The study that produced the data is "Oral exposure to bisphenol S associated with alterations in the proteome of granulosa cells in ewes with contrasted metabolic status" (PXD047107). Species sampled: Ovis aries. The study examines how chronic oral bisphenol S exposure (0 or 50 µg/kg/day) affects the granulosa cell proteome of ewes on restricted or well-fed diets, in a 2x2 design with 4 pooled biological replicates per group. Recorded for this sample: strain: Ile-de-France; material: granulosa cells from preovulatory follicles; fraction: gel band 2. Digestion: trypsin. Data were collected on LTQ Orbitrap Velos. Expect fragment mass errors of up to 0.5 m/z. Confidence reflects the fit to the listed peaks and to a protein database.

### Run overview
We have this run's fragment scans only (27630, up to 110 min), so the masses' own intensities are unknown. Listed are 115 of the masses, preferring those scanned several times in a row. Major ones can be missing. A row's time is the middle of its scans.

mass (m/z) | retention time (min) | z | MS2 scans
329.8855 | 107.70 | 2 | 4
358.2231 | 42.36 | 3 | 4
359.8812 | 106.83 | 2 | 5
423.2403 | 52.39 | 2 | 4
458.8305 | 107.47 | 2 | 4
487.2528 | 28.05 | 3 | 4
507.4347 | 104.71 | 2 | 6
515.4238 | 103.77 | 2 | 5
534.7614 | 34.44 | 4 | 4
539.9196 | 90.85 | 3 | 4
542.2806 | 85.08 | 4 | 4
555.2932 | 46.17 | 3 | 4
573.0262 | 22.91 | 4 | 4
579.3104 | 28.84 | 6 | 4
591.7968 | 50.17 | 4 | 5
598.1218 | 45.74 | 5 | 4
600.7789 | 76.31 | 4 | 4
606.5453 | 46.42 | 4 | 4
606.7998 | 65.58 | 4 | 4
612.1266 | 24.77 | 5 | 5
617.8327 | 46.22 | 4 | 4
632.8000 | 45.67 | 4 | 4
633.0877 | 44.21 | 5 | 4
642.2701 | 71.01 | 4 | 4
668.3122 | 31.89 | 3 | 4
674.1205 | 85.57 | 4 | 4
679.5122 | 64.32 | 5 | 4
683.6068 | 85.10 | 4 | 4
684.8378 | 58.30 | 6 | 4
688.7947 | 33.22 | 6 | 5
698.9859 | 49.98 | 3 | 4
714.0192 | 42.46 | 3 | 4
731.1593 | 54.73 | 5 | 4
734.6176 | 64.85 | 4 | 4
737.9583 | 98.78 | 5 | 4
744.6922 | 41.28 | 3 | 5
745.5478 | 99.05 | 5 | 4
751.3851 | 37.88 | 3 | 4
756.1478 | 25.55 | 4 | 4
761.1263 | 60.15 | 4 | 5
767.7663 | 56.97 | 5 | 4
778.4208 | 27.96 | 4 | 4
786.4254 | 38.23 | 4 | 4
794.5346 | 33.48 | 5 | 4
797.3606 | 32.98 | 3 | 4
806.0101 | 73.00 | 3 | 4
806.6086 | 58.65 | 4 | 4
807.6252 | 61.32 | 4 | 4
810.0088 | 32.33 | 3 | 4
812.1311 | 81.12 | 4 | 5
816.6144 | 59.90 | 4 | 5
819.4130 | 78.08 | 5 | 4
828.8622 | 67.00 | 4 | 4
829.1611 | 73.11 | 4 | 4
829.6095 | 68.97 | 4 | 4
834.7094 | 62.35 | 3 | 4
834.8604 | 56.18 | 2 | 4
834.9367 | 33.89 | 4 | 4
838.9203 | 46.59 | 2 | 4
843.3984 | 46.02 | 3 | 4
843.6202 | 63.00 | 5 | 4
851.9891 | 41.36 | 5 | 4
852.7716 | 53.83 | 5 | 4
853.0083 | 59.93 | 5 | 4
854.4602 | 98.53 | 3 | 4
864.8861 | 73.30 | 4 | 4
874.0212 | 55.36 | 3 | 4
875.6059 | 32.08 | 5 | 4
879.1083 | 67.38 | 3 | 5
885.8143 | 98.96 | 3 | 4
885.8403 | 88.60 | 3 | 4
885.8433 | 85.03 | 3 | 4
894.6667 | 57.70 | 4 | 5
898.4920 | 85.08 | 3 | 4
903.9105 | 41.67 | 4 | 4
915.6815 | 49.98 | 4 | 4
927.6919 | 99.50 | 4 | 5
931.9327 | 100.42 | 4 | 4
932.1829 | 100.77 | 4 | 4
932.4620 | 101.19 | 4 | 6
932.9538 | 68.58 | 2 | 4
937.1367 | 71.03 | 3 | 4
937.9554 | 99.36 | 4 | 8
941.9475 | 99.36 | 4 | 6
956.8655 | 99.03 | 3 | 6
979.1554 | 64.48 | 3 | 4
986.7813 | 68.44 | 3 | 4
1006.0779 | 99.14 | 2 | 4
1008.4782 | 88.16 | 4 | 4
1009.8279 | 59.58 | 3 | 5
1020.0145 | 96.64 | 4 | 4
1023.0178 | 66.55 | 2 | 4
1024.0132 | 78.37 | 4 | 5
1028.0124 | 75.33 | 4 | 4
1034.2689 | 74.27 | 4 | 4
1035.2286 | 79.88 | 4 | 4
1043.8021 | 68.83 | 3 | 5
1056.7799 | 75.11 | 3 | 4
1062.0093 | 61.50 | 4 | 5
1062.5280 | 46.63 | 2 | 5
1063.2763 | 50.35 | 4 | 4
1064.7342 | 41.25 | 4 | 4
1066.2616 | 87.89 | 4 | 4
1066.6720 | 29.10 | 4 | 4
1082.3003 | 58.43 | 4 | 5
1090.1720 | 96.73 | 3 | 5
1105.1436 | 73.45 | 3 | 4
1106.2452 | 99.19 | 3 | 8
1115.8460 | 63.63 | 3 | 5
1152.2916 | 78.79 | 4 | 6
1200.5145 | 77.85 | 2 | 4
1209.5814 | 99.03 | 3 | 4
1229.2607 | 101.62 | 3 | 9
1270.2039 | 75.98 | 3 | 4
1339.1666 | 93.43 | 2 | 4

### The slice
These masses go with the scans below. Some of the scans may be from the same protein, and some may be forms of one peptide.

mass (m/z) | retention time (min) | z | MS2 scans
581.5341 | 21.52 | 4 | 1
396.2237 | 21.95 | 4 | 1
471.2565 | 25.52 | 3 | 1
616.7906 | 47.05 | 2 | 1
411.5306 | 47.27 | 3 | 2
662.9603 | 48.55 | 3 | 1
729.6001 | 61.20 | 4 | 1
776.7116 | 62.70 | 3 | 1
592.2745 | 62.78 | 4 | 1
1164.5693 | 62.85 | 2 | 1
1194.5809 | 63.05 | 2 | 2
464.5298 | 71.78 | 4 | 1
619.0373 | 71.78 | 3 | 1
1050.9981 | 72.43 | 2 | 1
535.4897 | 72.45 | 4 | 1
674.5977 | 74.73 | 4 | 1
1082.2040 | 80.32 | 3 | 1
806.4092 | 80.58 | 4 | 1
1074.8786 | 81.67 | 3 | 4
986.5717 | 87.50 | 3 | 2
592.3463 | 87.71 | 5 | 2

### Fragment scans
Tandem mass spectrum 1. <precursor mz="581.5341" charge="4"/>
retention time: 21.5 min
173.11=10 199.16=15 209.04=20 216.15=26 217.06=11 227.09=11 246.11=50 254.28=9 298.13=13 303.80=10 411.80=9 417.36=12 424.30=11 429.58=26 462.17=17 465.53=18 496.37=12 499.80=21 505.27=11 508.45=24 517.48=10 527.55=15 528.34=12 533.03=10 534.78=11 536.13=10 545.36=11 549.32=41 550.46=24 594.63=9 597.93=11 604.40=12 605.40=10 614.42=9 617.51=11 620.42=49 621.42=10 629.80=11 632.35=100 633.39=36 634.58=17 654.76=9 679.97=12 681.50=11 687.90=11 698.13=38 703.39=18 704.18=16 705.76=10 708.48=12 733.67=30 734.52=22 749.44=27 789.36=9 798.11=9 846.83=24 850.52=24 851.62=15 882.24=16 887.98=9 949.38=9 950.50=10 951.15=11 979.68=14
Fragment ions:
m/z 246.11: y2
m/z 462.17: y4
m/z 549.32: y5
m/z 620.42: y6
m/z 749.44: y7
m/z 850.52: y8
m/z 597.93: y11(2+)
m/z 698.13: y13(2+)
m/z 733.67: y14(2+)
m/z 798.11: y15(2+)
m/z 882.24: y17(2+)
m/z 950.50: y18(2+)
m/z 216.15: b2
m/z 424.30: b4
m/z 632.35: b6
m/z 887.98: b17(2+)
m/z 199.16: b2-NH3
m/z 621.42: y6 iso1
m/z 633.39: b6 iso1
m/z 851.62: y8 iso1
Candidate: SQAHHAPEASLSKETEASSEVK
Match confidence: 99%
Other contenders: nothing close

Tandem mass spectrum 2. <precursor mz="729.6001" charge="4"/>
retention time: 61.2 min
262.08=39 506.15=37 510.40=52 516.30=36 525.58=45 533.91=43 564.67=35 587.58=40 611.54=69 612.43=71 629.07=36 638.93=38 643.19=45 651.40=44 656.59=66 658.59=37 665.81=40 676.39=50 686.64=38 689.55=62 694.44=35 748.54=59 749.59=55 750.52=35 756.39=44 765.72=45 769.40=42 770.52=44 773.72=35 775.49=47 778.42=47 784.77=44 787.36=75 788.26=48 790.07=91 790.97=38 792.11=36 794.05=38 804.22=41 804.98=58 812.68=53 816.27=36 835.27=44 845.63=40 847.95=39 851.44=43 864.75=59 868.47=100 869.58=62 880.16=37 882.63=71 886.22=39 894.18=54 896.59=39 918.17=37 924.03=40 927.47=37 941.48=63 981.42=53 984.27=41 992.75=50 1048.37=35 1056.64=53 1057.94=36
Fragment ions: nothing assigned
Candidate: not identified

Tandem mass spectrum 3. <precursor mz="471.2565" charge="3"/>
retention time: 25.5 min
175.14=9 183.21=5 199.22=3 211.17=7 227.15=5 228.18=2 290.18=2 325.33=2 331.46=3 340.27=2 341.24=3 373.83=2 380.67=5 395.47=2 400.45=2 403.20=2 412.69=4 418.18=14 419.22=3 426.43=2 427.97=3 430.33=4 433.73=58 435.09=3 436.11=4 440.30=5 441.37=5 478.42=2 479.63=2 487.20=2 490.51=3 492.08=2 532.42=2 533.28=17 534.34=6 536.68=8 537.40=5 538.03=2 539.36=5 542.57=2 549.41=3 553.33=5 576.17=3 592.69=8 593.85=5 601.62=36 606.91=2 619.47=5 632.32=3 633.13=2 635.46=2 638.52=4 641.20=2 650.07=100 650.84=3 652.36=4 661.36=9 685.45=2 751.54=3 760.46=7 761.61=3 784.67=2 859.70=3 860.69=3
Fragment ions:
m/z 175.14: y1
m/z 290.18: y2
m/z 418.18: y3
m/z 533.28: y4
m/z 661.36: y5
m/z 760.46: y6
m/z 430.33: y7(2+)
m/z 601.62: y10(2+)
m/z 650.07: y11(2+)
m/z 433.73: y11(3+)
m/z 211.17: b2
m/z 340.27: b3
m/z 553.33: b5
m/z 652.36: b6
m/z 751.54: b7
m/z 440.30: b8(2+)
m/z 183.21: a2
m/z 419.22: y3 iso1
m/z 534.34: y4 iso1
m/z 761.61: y6 iso1
Candidate: LPENVVVKDQDR
Match confidence: 99%
Other contenders: nothing close

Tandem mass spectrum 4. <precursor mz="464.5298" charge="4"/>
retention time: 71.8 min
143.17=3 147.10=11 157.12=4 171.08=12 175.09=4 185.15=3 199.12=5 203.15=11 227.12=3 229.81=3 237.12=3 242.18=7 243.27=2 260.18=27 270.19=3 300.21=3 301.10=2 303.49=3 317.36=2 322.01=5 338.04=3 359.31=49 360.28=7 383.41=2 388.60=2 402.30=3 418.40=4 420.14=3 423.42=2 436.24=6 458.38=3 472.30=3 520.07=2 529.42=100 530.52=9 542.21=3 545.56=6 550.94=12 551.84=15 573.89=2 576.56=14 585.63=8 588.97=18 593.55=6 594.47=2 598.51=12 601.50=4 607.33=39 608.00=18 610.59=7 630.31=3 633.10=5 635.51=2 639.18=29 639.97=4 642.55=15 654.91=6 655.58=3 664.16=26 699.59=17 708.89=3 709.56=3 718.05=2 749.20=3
Fragment ions:
m/z 147.10: y1
m/z 260.18: y2
m/z 359.31: y3
m/z 458.38: y4
m/z 529.42: y5
m/z 642.55: y6
m/z 635.51: y11(2+)
m/z 551.84: y14(3+)
m/z 203.15: b2
m/z 550.94: b9(2+)
m/z 607.33: b10(2+)
m/z 664.16: b11(2+)
m/z 699.59: b12(2+)
m/z 242.18: y2-H2O
m/z 185.15: b2-H2O
m/z 598.51: b10-H2O(2+)
m/z 360.28: y3 iso1
m/z 530.52: y5 iso1
Candidate: TTVHFNRPFLIAVVLK
Match confidence: 99%
Other contenders: nothing close

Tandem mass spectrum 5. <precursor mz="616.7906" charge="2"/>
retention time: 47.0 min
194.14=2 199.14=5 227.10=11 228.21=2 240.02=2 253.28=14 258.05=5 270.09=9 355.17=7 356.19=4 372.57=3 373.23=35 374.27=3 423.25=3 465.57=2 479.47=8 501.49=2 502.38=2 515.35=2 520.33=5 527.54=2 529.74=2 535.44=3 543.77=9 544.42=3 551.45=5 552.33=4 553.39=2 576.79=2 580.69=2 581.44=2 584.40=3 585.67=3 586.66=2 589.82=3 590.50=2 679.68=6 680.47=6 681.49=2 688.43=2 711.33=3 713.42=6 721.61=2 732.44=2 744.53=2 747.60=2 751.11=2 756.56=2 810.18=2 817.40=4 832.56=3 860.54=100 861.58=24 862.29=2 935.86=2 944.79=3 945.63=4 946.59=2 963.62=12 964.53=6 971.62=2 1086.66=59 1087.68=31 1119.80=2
Fragment ions: nothing assigned
Candidate: none found

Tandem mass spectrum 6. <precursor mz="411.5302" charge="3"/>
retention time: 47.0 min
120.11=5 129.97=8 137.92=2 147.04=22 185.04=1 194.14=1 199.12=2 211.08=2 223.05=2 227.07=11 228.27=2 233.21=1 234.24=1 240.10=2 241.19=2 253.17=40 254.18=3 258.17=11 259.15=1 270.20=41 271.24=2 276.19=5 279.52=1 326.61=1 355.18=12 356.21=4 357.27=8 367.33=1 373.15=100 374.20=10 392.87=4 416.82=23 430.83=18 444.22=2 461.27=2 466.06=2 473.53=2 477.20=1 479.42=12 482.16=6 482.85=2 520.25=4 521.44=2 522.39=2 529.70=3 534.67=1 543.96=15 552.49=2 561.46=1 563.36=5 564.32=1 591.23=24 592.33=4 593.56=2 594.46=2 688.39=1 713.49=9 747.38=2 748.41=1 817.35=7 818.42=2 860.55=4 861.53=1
Fragment ions:
m/z 147.04: y1
m/z 276.19: y2
m/z 479.42: b10(2+)
m/z 543.96: b11(2+)
m/z 258.17: a3 or y2-H2O
m/z 355.18: b4-H2O or y3-H2O
m/z 430.83: y8(2+) or b9(2+)
Candidate: VSVSDAEGDPEK
Match confidence: 35%
Other contenders: DIEEMEIPEK, 15%
The evidence is split between these peptides.

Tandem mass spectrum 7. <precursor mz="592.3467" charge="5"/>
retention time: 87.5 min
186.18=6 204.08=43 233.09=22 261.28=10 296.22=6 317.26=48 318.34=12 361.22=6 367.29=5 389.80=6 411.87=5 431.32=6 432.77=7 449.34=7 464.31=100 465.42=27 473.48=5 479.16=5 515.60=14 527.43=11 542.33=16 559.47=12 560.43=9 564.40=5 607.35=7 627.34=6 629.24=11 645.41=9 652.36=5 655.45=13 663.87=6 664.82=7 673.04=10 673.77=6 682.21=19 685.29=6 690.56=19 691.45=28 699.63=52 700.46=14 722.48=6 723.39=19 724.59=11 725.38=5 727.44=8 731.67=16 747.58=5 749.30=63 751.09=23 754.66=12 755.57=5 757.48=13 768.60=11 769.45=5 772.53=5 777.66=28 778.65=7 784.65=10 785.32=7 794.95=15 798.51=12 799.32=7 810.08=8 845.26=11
Fragment ions:
m/z 204.08: y2
m/z 317.26: y3
m/z 464.31: y4
m/z 690.56: y6
m/z 777.66: y7
m/z 731.67: y13(2+)
m/z 699.63: b12(2+)
m/z 749.30: b13(2+)
m/z 798.51: b14(2+)
m/z 559.47: y5-H2O
m/z 682.21: y12(2+) or b6-H2O
m/z 465.42: y4 iso1
m/z 778.65: y7 iso1
Candidate: TTVHFNRPFLIAVVLKDTQSIIFLGK
Match confidence: 99%
Other contenders: nothing close

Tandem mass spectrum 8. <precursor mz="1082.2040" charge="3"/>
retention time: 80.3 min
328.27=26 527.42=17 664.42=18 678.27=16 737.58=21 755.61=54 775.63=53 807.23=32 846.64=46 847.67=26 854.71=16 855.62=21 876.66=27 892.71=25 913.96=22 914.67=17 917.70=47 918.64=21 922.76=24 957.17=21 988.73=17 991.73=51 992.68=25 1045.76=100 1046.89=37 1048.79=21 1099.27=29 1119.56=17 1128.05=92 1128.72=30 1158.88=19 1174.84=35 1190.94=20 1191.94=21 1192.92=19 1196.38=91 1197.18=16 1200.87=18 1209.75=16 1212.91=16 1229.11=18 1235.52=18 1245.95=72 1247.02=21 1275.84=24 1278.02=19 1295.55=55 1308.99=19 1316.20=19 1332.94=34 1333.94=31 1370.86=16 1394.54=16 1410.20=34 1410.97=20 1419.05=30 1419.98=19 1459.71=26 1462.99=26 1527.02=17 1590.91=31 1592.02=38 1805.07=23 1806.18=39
Fragment ions:
m/z 775.63: y7
m/z 846.64: y8
m/z 917.70: y9
m/z 988.73: y10
m/z 1045.76: y11
m/z 1174.84: y12
m/z 1275.84: y13
m/z 1332.94: y14
m/z 1590.91: y16
m/z 1805.07: y18
m/z 1099.27: y22(2+)
m/z 1196.38: y24(2+)
m/z 1245.95: y25(2+)
m/z 1295.55: y26(2+)
m/z 1459.71: y29(2+)
m/z 328.27: b3
m/z 755.61: b7
m/z 854.71: b8
m/z 991.73: b9
m/z 1048.79: b10
m/z 1190.94: b12
m/z 892.71: b17(2+)
m/z 957.17: b18(2+)
m/z 737.58: b7-H2O
m/z 1527.02: b31-H2O(2+)
m/z 847.67: y8 iso1
m/z 918.64: y9 iso1
m/z 992.68: b9 iso1
m/z 1046.89: y11 iso1
m/z 1333.94: y14 iso1
m/z 1592.02: y16 iso1
Candidate: DLVVTQVVHGAALDVDEEGTEGAAATGISIER plus a sodium ion in place of a proton (+21.982 Da), site not determined
Match confidence: 90%
Other contenders: nothing close

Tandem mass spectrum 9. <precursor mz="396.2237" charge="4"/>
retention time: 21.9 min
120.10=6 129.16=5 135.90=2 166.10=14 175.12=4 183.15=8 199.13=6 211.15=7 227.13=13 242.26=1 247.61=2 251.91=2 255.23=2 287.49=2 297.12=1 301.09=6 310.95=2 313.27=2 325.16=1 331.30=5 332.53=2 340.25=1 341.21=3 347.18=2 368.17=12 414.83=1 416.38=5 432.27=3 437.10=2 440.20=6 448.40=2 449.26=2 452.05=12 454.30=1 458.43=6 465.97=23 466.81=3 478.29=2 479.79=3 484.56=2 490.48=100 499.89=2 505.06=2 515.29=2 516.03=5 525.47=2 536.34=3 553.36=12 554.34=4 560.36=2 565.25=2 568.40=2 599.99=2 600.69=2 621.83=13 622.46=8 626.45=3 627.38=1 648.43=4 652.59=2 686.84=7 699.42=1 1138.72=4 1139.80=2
Fragment ions: nothing assigned
Candidate: none found

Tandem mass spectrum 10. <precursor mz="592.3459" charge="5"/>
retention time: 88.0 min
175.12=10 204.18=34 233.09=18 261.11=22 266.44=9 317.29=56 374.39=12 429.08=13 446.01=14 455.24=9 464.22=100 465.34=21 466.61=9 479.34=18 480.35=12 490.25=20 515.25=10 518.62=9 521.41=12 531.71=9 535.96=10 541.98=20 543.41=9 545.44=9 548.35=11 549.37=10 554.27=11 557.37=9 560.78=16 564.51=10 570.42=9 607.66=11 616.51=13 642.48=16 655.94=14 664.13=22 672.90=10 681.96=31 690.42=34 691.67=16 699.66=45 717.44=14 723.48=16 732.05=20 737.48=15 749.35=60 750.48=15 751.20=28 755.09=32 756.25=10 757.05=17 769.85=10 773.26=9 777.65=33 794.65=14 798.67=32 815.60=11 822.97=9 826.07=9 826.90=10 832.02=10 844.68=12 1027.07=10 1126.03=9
The same precursor as scan 7. Recurring here: that scan's b12(2+), b13(2+), b14(2+), y2, y3, y4, y6 and y7.
Fragment ions:
m/z 204.18: y2
m/z 317.29: y3
m/z 464.22: y4
m/z 690.42: y6
m/z 777.65: y7
m/z 681.96: y12(2+)
m/z 429.08: b7(2+)
m/z 664.13: b11(2+)
m/z 699.66: b12(2+)
m/z 749.35: b13(2+)
m/z 798.67: b14(2+)
m/z 1027.07: b18(2+)
m/z 757.05: b20(3+)
m/z 175.12: a2
m/z 465.34: y4 iso1
Candidate: TTVHFNRPFLIAVVLKDTQSIIFLGK
Match confidence: 99%
Other contenders: nothing close

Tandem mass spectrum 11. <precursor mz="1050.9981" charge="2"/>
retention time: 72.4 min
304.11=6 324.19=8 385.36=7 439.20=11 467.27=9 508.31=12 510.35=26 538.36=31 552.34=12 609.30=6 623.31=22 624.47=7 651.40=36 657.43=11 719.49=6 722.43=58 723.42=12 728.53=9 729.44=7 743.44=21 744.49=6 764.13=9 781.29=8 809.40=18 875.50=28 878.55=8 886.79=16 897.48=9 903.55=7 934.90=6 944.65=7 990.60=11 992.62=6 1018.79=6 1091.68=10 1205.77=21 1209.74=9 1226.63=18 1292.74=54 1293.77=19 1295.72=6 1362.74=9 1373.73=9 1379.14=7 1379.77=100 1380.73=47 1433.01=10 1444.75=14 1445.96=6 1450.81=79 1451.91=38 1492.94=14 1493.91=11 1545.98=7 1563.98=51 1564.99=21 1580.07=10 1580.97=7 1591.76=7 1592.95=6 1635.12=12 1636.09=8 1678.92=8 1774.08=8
Fragment ions:
m/z 657.43: y5
m/z 728.53: y6
m/z 875.50: y7
m/z 990.60: y8
m/z 1091.68: y9
m/z 1205.77: y10
m/z 1292.74: y11
m/z 1379.77: y12
m/z 1450.81: y13
m/z 1563.98: y14
m/z 886.79: y16(2+)
m/z 467.27: b4
m/z 538.36: b5
m/z 651.40: b6
m/z 722.43: b7
m/z 809.40: b8
m/z 1226.63: b12
m/z 1373.73: b13
m/z 1444.75: b14
m/z 1591.76: b15
m/z 1678.92: b16
m/z 1362.74: y12-NH3
m/z 1545.98: y14-H2O
m/z 878.55: b9-H2O
m/z 1774.08: b17-H2O
m/z 439.20: a4
m/z 510.35: y4 or a5
m/z 723.42: b7 iso1
m/z 1293.77: y11 iso1
m/z 1380.73: y12 iso1
m/z 1451.91: y13 iso1
m/z 1564.99: y14 iso1
m/z 1592.95: b15 iso1
Candidate: VDDHALASSNTDFAFSLYK
Match confidence: 99%
Other contenders: nothing close

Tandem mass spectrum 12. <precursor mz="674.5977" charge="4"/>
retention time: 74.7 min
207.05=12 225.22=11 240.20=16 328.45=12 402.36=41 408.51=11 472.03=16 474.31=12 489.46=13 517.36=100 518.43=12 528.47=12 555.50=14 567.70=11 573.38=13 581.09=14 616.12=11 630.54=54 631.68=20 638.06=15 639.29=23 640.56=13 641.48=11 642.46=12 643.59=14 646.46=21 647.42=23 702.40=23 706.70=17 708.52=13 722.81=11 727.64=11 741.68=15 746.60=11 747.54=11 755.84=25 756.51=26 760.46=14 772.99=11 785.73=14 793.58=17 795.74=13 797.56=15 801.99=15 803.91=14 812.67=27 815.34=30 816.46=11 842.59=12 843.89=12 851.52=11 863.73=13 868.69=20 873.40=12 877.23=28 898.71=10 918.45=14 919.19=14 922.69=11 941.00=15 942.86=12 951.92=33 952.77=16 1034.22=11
Fragment ions: nothing assigned
Candidate: no reliable match

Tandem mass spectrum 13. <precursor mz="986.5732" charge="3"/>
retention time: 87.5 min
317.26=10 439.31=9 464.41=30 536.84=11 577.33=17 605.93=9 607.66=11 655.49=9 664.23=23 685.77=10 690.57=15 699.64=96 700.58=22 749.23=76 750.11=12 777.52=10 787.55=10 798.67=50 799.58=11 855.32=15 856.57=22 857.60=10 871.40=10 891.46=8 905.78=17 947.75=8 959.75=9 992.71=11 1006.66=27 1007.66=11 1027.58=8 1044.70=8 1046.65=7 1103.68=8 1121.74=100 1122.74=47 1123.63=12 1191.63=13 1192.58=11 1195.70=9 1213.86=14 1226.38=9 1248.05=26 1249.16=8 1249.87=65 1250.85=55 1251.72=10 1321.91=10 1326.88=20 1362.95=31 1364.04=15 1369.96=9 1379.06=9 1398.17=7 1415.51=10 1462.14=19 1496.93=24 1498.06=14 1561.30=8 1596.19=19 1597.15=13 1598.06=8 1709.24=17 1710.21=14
Same neutral mass as scan 7, at another charge and at about the same time. Shared peaks include that scan's b12(2+), b13(2+), b14(2+), y3, y4, y6 and y7.
Fragment ions:
m/z 317.26: y3
m/z 464.41: y4
m/z 690.57: y6
m/z 777.52: y7
m/z 905.78: y8
m/z 1006.66: y9
m/z 1121.74: y10
m/z 1249.87: y11
m/z 1362.95: y12
m/z 1462.14: y13
m/z 439.31: b4
m/z 856.57: b7
m/z 1213.86: b10
m/z 607.66: b10(2+)
m/z 1326.88: b11
m/z 664.23: b11(2+)
m/z 699.64: b12(2+)
m/z 1496.93: b13
m/z 749.23: b13(2+)
m/z 1596.19: b14
m/z 798.67: b14(2+)
m/z 1709.24: b15
m/z 855.32: b15(2+)
m/z 1027.58: b18(2+)
m/z 1191.63: b21(2+)
m/z 1248.05: b22(2+)
m/z 1103.68: y10-H2O
m/z 1195.70: b10-H2O
m/z 1398.17: b25-NH3(2+)
m/z 857.60: b7 iso1
m/z 1007.66: y9 iso1
m/z 1122.74: y10 iso1
m/z 1250.85: y11 iso1
m/z 1364.04: y12 iso1
m/z 1498.06: b13 iso1
m/z 1597.15: b14 iso1
m/z 1710.21: b15 iso1
Candidate: TTVHFNRPFLIAVVLKDTQSIIFLGK
Match confidence: 99%
Other contenders: nothing close

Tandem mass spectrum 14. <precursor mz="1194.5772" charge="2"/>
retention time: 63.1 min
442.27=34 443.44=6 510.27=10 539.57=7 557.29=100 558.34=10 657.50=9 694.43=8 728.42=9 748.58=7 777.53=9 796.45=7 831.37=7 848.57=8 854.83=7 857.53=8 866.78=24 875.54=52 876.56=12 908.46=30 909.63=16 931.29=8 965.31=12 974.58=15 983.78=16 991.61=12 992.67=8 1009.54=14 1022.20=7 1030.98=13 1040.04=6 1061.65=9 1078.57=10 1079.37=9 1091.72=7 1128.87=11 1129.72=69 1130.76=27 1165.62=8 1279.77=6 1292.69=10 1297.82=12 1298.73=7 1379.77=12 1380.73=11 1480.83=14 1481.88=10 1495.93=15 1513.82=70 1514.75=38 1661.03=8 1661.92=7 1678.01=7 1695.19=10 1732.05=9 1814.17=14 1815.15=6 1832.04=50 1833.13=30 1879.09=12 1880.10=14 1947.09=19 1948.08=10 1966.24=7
Fragment ions:
m/z 510.27: y4
m/z 657.50: y5
m/z 728.42: y6
m/z 875.54: y7
m/z 1091.72: y9
m/z 1292.69: y11
m/z 1379.77: y12
m/z 1480.83: y13
m/z 1832.04: y16
m/z 1947.09: y17
m/z 442.27: b4
m/z 557.29: b5
m/z 694.43: b6
m/z 908.46: b8
m/z 1009.54: b9
m/z 1297.82: b12
m/z 1513.82: b14
m/z 1661.03: b15
m/z 1732.05: b16
m/z 866.78: b16(2+)
m/z 1879.09: b17
m/z 1966.24: b18
m/z 983.78: b18(2+)
m/z 1040.04: b19(2+)
m/z 1678.01: y15-NH3
m/z 965.31: y17-H2O(2+)
m/z 539.57: b5-H2O
m/z 777.53: b7-H2O
m/z 991.61: b9-H2O
m/z 1078.57: b10-H2O
m/z 1165.62: b11-H2O
m/z 1279.77: b12-H2O
m/z 1495.93: b14-H2O
m/z 748.58: b14-H2O(2+)
m/z 857.53: y7-H2O or b16-H2O(2+)
m/z 443.44: b4 iso1
m/z 558.34: b5 iso1
m/z 876.56: y7 iso1
m/z 909.63: b8 iso1
m/z 1298.73: b12 iso1
m/z 1481.88: y13 iso1
m/z 1514.75: b14 iso1
m/z 1661.92: b15 iso1
m/z 1833.13: y16 iso1
m/z 1880.10: b17 iso1
Candidate: ARVDDHTLTSSNTDFAFSLYK
Match confidence: 99%
Other contenders: nothing close

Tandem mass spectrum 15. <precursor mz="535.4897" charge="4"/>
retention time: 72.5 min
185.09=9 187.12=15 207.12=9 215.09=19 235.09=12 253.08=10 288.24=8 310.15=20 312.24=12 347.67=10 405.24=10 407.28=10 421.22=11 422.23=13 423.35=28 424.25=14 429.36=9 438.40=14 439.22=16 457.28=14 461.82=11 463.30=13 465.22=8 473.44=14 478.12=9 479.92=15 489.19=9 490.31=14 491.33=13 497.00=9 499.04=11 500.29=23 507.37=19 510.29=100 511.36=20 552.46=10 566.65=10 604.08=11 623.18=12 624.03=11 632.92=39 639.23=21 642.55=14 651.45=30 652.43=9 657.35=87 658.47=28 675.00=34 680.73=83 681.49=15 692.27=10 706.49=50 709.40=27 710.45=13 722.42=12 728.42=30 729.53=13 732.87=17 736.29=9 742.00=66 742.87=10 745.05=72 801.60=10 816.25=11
Against scan 11, this peptide measures about 37.95 Da heavier. Recurring here: scan 11's b6, b7, y5 and y6.
Fragment ions:
m/z 310.15: y2
m/z 423.35: y3
m/z 510.29: y4
m/z 657.35: y5
m/z 728.42: y6
m/z 709.40: y12(2+)
m/z 745.05: y13(2+)
m/z 801.60: y14(2+)
m/z 680.73: y18(3+)
m/z 215.09: b2
m/z 651.45: b6
m/z 722.42: b7
m/z 632.92: b12(2+)
m/z 706.49: b13(2+)
m/z 742.00: b14(2+)
m/z 187.12: a2
m/z 405.24: y3-H2O or b8(2+)
m/z 511.36: y4 iso1
m/z 652.43: b6 iso1
m/z 658.47: y5 iso1
m/z 729.53: y6 iso1
Candidate: VDDHALASSNTDFAFSLYK, carrying a calcium ion in place of two protons (+37.947 Da) at an undetermined site
Match confidence: 90%
Other contenders: nothing close

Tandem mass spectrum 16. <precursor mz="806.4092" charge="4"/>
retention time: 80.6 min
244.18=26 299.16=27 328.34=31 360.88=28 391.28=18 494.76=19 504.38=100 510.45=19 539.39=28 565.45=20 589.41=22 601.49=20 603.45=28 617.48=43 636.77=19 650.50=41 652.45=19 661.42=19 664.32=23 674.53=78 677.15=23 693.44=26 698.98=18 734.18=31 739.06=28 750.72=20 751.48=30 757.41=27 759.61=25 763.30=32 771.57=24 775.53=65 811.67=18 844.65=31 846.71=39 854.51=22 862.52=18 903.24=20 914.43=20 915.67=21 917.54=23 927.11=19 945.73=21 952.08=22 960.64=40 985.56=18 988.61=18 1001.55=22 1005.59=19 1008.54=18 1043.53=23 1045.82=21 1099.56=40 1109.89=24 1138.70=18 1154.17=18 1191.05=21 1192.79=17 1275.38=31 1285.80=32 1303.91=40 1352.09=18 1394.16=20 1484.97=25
Against scan 8, the neutral mass is about 21.98 Da lighter. Shared peaks include scan 8's b3, b8, y7, y8, y9, y10 and y11.
Fragment ions:
m/z 504.38: y4
m/z 617.48: y5
m/z 674.53: y6
m/z 775.53: y7
m/z 846.71: y8
m/z 917.54: y9
m/z 988.61: y10
m/z 1045.82: y11
m/z 903.24: y18(2+)
m/z 960.64: y19(2+)
m/z 328.34: b3
m/z 854.51: b8
m/z 652.45: b13(2+)
m/z 759.61: b15(2+)
m/z 1275.38: b26(2+)
m/z 844.65: y17-H2O(2+)
m/z 510.45: b5-H2O
m/z 1285.80: b13-H2O
m/z 1303.91: b27(2+) or b13
Candidate: DLVVTQVVHGAALDVDEEGTEGAAATGISIER
Match confidence: 99%
Other contenders: nothing close

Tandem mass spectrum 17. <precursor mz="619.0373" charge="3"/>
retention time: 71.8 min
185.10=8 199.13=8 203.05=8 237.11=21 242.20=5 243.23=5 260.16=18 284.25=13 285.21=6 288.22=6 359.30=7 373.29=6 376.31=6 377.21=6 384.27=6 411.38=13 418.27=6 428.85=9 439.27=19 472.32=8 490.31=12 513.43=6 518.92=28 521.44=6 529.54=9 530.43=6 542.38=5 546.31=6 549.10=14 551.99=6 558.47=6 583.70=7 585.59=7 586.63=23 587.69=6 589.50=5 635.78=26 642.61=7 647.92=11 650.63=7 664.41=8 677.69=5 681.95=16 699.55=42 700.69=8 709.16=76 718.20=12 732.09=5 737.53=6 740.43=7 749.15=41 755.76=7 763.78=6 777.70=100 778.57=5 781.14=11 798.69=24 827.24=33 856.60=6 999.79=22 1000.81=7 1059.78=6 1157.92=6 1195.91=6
Same neutral mass as scan 4, in a different charge state and at about the same time. The peaks in common include that scan's b2, b12(2+), y2, y3, y5, y6 and y11(2+).
Fragment ions:
m/z 260.16: y2
m/z 359.30: y3
m/z 529.54: y5
m/z 642.61: y6
m/z 755.76: y7
m/z 999.79: y9
m/z 635.78: y11(2+)
m/z 709.16: y12(2+)
m/z 777.70: y13(2+)
m/z 518.92: y13(3+)
m/z 827.24: y14(2+)
m/z 203.05: b2
m/z 439.27: b4
m/z 586.63: b5
m/z 856.60: b7
m/z 428.85: b7(2+)
m/z 699.55: b12(2+)
m/z 749.15: b13(2+)
m/z 798.69: b14(2+)
m/z 242.20: y2-H2O
m/z 185.10: b2-H2O
m/z 284.25: b3-H2O
m/z 411.38: a4
m/z 587.69: b5 iso1
m/z 1000.81: y9 iso1
Candidate: TTVHFNRPFLIAVVLK
Match confidence: 99%
Other contenders: nothing close

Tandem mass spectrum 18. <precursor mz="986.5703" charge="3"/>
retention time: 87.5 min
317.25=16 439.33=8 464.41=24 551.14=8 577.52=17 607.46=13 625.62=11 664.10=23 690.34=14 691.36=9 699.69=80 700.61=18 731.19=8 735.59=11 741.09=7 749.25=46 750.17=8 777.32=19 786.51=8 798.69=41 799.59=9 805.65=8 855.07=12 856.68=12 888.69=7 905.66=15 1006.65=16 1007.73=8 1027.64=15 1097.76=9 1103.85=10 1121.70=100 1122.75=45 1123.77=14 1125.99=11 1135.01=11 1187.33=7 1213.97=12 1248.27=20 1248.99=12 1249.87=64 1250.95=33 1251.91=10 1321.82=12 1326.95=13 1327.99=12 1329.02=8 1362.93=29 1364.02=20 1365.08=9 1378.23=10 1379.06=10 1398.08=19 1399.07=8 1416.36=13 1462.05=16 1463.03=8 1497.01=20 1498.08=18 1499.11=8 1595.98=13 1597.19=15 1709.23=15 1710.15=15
The same neutral mass as scan 10, in a different charge state. The peaks in common include scan 10's b11(2+), b12(2+), b13(2+), b14(2+), y3 and y4.
Fragment ions:
m/z 317.25: y3
m/z 464.41: y4
m/z 577.52: y5
m/z 905.66: y8
m/z 1006.65: y9
m/z 1121.70: y10
m/z 1249.87: y11
m/z 625.62: y11(2+)
m/z 1362.93: y12
m/z 1462.05: y13
m/z 439.33: b4
m/z 856.68: b7
m/z 551.14: b9(2+)
m/z 1326.95: b11
m/z 664.10: b11(2+)
m/z 699.69: b12(2+)
m/z 1497.01: b13
m/z 749.25: b13(2+)
m/z 1595.98: b14
m/z 798.69: b14(2+)
m/z 1709.23: b15
m/z 855.07: b15(2+)
m/z 1135.01: b20(2+)
m/z 888.69: y8-NH3
m/z 1125.99: b20-H2O(2+)
m/z 1378.23: b24(2+) or y24(2+)
m/z 1007.73: y9 iso1
m/z 1122.75: y10 iso1
m/z 1250.95: y11 iso1
m/z 1327.99: b11 iso1
m/z 1364.02: y12 iso1
m/z 1463.03: y13 iso1
m/z 1498.08: b13 iso1
m/z 1710.15: b15 iso1
Candidate: TTVHFNRPFLIAVVLKDTQSIIFLGK
Match confidence: 99%
Other contenders: nothing close

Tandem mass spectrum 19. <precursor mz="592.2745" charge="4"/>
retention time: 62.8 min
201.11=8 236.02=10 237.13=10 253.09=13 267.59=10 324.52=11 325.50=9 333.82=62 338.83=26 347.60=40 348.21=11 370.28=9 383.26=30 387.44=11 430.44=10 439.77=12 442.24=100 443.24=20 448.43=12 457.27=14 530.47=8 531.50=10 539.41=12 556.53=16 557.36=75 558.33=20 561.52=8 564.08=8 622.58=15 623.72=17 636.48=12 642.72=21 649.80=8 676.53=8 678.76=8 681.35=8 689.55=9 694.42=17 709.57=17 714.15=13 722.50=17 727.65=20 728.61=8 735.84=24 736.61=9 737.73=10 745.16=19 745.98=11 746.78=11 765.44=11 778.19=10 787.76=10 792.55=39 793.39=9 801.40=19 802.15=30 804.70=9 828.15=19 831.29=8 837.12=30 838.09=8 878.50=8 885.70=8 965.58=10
Fragment ions: nothing assigned
Candidate: no reliable match

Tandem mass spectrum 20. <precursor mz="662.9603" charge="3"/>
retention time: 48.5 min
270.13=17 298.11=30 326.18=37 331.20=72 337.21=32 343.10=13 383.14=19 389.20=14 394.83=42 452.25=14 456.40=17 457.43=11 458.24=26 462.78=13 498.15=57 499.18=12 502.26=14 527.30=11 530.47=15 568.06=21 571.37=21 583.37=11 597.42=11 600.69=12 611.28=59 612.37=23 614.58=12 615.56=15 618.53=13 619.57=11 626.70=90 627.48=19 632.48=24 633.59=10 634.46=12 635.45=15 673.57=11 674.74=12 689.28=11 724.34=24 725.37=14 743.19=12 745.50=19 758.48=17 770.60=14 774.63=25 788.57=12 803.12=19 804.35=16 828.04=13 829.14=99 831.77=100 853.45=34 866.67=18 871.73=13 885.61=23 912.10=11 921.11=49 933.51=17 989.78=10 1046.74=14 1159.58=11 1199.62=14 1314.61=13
Fragment ions: nothing assigned
Candidate: no confident match

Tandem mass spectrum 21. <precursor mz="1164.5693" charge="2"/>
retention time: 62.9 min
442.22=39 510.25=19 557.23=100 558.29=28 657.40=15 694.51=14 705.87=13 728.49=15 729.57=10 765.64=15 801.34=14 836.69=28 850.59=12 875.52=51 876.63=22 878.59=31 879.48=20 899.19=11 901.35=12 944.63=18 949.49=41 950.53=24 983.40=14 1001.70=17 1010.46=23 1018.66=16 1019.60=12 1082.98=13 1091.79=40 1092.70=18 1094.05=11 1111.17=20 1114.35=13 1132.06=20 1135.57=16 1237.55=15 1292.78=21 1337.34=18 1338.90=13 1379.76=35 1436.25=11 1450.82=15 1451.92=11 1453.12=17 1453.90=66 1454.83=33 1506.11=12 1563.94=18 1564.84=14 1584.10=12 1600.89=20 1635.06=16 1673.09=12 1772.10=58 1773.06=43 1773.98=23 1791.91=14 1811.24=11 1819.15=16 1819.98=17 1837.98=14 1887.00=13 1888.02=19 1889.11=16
Against scan 11, this peptide measures about 227.14 Da heavier. The peaks in common include scan 11's y5, y6, y7, y9, y11, y12, y13 and y14. Shifted by that mass: that scan's b4 to 694.51 (b6 here), b5 to 765.64 (b7 here), b6 to 878.59 (b8 here), b7 to 949.49 (b9 here), b12 to 1453.90 (b14 here).
Fragment ions:
m/z 510.25: y4
m/z 657.40: y5
m/z 728.49: y6
m/z 875.52: y7
m/z 1091.79: y9
m/z 1292.78: y11
m/z 1379.76: y12
m/z 1450.82: y13
m/z 1563.94: y14
m/z 1635.06: y15
m/z 1772.10: y16
m/z 1887.00: y17
m/z 442.22: b4
m/z 557.23: b5
m/z 694.51: b6
m/z 765.64: b7
m/z 878.59: b8
m/z 949.49: b9
m/z 1237.55: b12
m/z 1338.90: b13
m/z 1453.90: b14
m/z 1600.89: b15
m/z 836.69: b16(2+)
m/z 1819.15: b17
m/z 1018.66: b10-H2O
m/z 1888.02: b18-H2O
m/z 850.59: a8
m/z 558.29: b5 iso1
m/z 876.63: y7 iso1
m/z 879.48: b8 iso1
m/z 950.53: b9 iso1
m/z 1092.70: y9 iso1
m/z 1451.92: y13 iso1
m/z 1454.83: b14 iso1
m/z 1564.84: y14 iso1
m/z 1773.06: y16 iso1
m/z 1819.98: b17 iso1
m/z 1889.11: b18-H2O iso1
Candidate: ARVDDHALASSNTDFAFSLYK
Match confidence: 99%
Other contenders: nothing close

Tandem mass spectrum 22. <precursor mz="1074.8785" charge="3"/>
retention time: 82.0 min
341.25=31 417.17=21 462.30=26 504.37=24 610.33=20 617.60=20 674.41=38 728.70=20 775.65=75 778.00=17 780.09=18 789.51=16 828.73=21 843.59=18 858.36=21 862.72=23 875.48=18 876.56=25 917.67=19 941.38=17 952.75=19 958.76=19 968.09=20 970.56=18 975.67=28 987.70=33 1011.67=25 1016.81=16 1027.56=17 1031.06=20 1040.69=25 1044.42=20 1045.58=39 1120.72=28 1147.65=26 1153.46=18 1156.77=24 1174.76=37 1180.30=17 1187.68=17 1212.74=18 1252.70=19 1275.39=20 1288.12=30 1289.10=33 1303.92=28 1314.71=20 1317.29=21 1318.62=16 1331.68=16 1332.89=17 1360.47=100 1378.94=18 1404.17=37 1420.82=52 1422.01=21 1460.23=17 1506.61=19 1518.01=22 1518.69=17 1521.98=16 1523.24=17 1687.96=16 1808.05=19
The same neutral mass as scan 16, in a different charge state. Shared peaks include scan 16's y4, y5, y6, y7, y9 and y11.
Fragment ions:
m/z 504.37: y4
m/z 617.60: y5
m/z 674.41: y6
m/z 775.65: y7
m/z 917.67: y9
m/z 1045.58: y11
m/z 1174.76: y12
m/z 1332.89: y14
m/z 1518.01: b15
m/z 1360.47: b28(2+)
m/z 1404.17: b29(2+)
m/z 1460.23: b30(2+)
m/z 1156.77: y12-H2O
m/z 1314.71: y14-H2O
m/z 1687.96: y17-H2O
m/z 1180.30: b24-H2O(2+)
m/z 1275.39: b26(2+) or y26-H2O(2+)
m/z 1303.92: b13 or b27(2+)
Candidate: DLVVTQVVHGAALDVDEEGTEGAAATGISIER
Match confidence: 90%
Other contenders: nothing close

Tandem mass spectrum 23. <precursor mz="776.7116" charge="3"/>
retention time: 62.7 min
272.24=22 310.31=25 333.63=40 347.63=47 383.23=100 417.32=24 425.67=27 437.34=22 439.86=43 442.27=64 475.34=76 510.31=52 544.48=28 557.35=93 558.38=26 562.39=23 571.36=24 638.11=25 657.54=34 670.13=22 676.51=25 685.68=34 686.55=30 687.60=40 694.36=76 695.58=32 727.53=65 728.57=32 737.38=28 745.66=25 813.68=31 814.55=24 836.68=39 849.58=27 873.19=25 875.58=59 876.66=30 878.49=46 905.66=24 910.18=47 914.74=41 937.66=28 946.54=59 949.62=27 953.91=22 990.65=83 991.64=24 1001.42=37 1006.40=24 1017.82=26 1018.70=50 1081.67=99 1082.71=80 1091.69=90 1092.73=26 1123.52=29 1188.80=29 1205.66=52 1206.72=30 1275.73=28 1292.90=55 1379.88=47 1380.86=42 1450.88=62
The same neutral mass as scan 21, in a different charge state and at about the same time. The peaks in common include that scan's b9, b16(2+), y4, y5, y7, y11, y12 and y13.
Fragment ions:
m/z 310.31: y2
m/z 510.31: y4
m/z 657.54: y5
m/z 875.58: y7
m/z 990.65: y8
m/z 1205.66: y10
m/z 1292.90: y11
m/z 1379.88: y12
m/z 1450.88: y13
m/z 442.27: b4
m/z 557.35: b5
m/z 694.36: b6
m/z 383.23: b7(2+)
m/z 878.49: b8
m/z 439.86: b8(2+)
m/z 949.62: b9
m/z 475.34: b9(2+)
m/z 1123.52: b11
m/z 562.39: b11(2+)
m/z 670.13: b13(2+)
m/z 727.53: b14(2+)
m/z 836.68: b16(2+)
m/z 910.18: b17(2+)
m/z 953.91: b18(2+)
m/z 1275.73: y11-NH3
m/z 638.11: y11-H2O(2+)
m/z 676.51: b6-H2O
m/z 737.38: a7
m/z 1091.69: y9 or b20(2+)
m/z 558.38: b5 iso1
m/z 876.66: y7 iso1
m/z 991.64: y8 iso1
m/z 1206.72: y10 iso1
m/z 1380.86: y12 iso1
Candidate: ARVDDHALASSNTDFAFSLYK
Match confidence: 99%
Other contenders: nothing close

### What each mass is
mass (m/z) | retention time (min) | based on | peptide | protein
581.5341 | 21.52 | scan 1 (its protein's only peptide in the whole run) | SQAHHAPEASLSKETEASSEVK | CFI (rests on one peptide)
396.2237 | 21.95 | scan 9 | unassigned | -
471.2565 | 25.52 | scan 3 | LPENVVVKDQDR | Serpin domain-containing protein (A0A835ZPL0)
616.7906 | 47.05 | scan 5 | unassigned | -
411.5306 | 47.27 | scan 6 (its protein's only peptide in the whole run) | VSVSDAEGDPEK (only a guess) | DCHS2, if the peptide is right (rests on one peptide)
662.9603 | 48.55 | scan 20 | unassigned | -
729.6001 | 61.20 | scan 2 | unassigned | -
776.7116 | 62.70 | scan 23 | ARVDDHALASSNTDFAFSLYK | a variant or close relative of Serpin domain-containing protein (A0A835ZPL0)
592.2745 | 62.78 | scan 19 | unassigned | -
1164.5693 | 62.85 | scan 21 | ARVDDHALASSNTDFAFSLYK | a variant or close relative of Serpin domain-containing protein (A0A835ZPL0)
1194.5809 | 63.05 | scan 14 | ARVDDHTLTSSNTDFAFSLYK | Serpin domain-containing protein (A0A835ZPL0)
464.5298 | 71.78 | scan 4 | TTVHFNRPFLIAVVLK | a variant or close relative of Serpin domain-containing protein (A0A835ZPL0)
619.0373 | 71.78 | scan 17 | TTVHFNRPFLIAVVLK | a variant or close relative of Serpin domain-containing protein (A0A835ZPL0)
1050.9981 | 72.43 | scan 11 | VDDHALASSNTDFAFSLYK | a variant or close relative of Serpin domain-containing protein (A0A835ZPL0)
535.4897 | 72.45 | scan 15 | VDDHALASSNTDFAFSLYK and a calcium ion in place of two protons (+37.947 Da), position not fixed by the fragments | a variant or close relative of Serpin domain-containing protein (A0A835ZPL0)
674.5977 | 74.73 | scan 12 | unassigned | -
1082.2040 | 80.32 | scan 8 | DLVVTQVVHGAALDVDEEGTEGAAATGISIER and a sodium ion in place of a proton (+21.982 Da), position not fixed by the fragments | a variant or close relative of Serpin domain-containing protein (A0A835ZPL0)
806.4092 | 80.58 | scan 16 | DLVVTQVVHGAALDVDEEGTEGAAATGISIER | a variant or close relative of Serpin domain-containing protein (A0A835ZPL0)
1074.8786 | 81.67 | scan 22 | DLVVTQVVHGAALDVDEEGTEGAAATGISIER | a variant or close relative of Serpin domain-containing protein (A0A835ZPL0)
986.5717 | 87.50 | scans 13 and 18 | TTVHFNRPFLIAVVLKDTQSIIFLGK | a variant or close relative of Serpin domain-containing protein (A0A835ZPL0)
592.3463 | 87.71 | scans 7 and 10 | TTVHFNRPFLIAVVLKDTQSIIFLGK | a variant or close relative of Serpin domain-containing protein (A0A835ZPL0)

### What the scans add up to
- Scans 3, 4, 7, 8, 10, 11, 13, 14, 15, 16, 17, 18, 21, 22 and 23: 7 peptides of Serpin domain-containing protein (JEQ12_008022, A0A835ZPL0) or of its close relatives.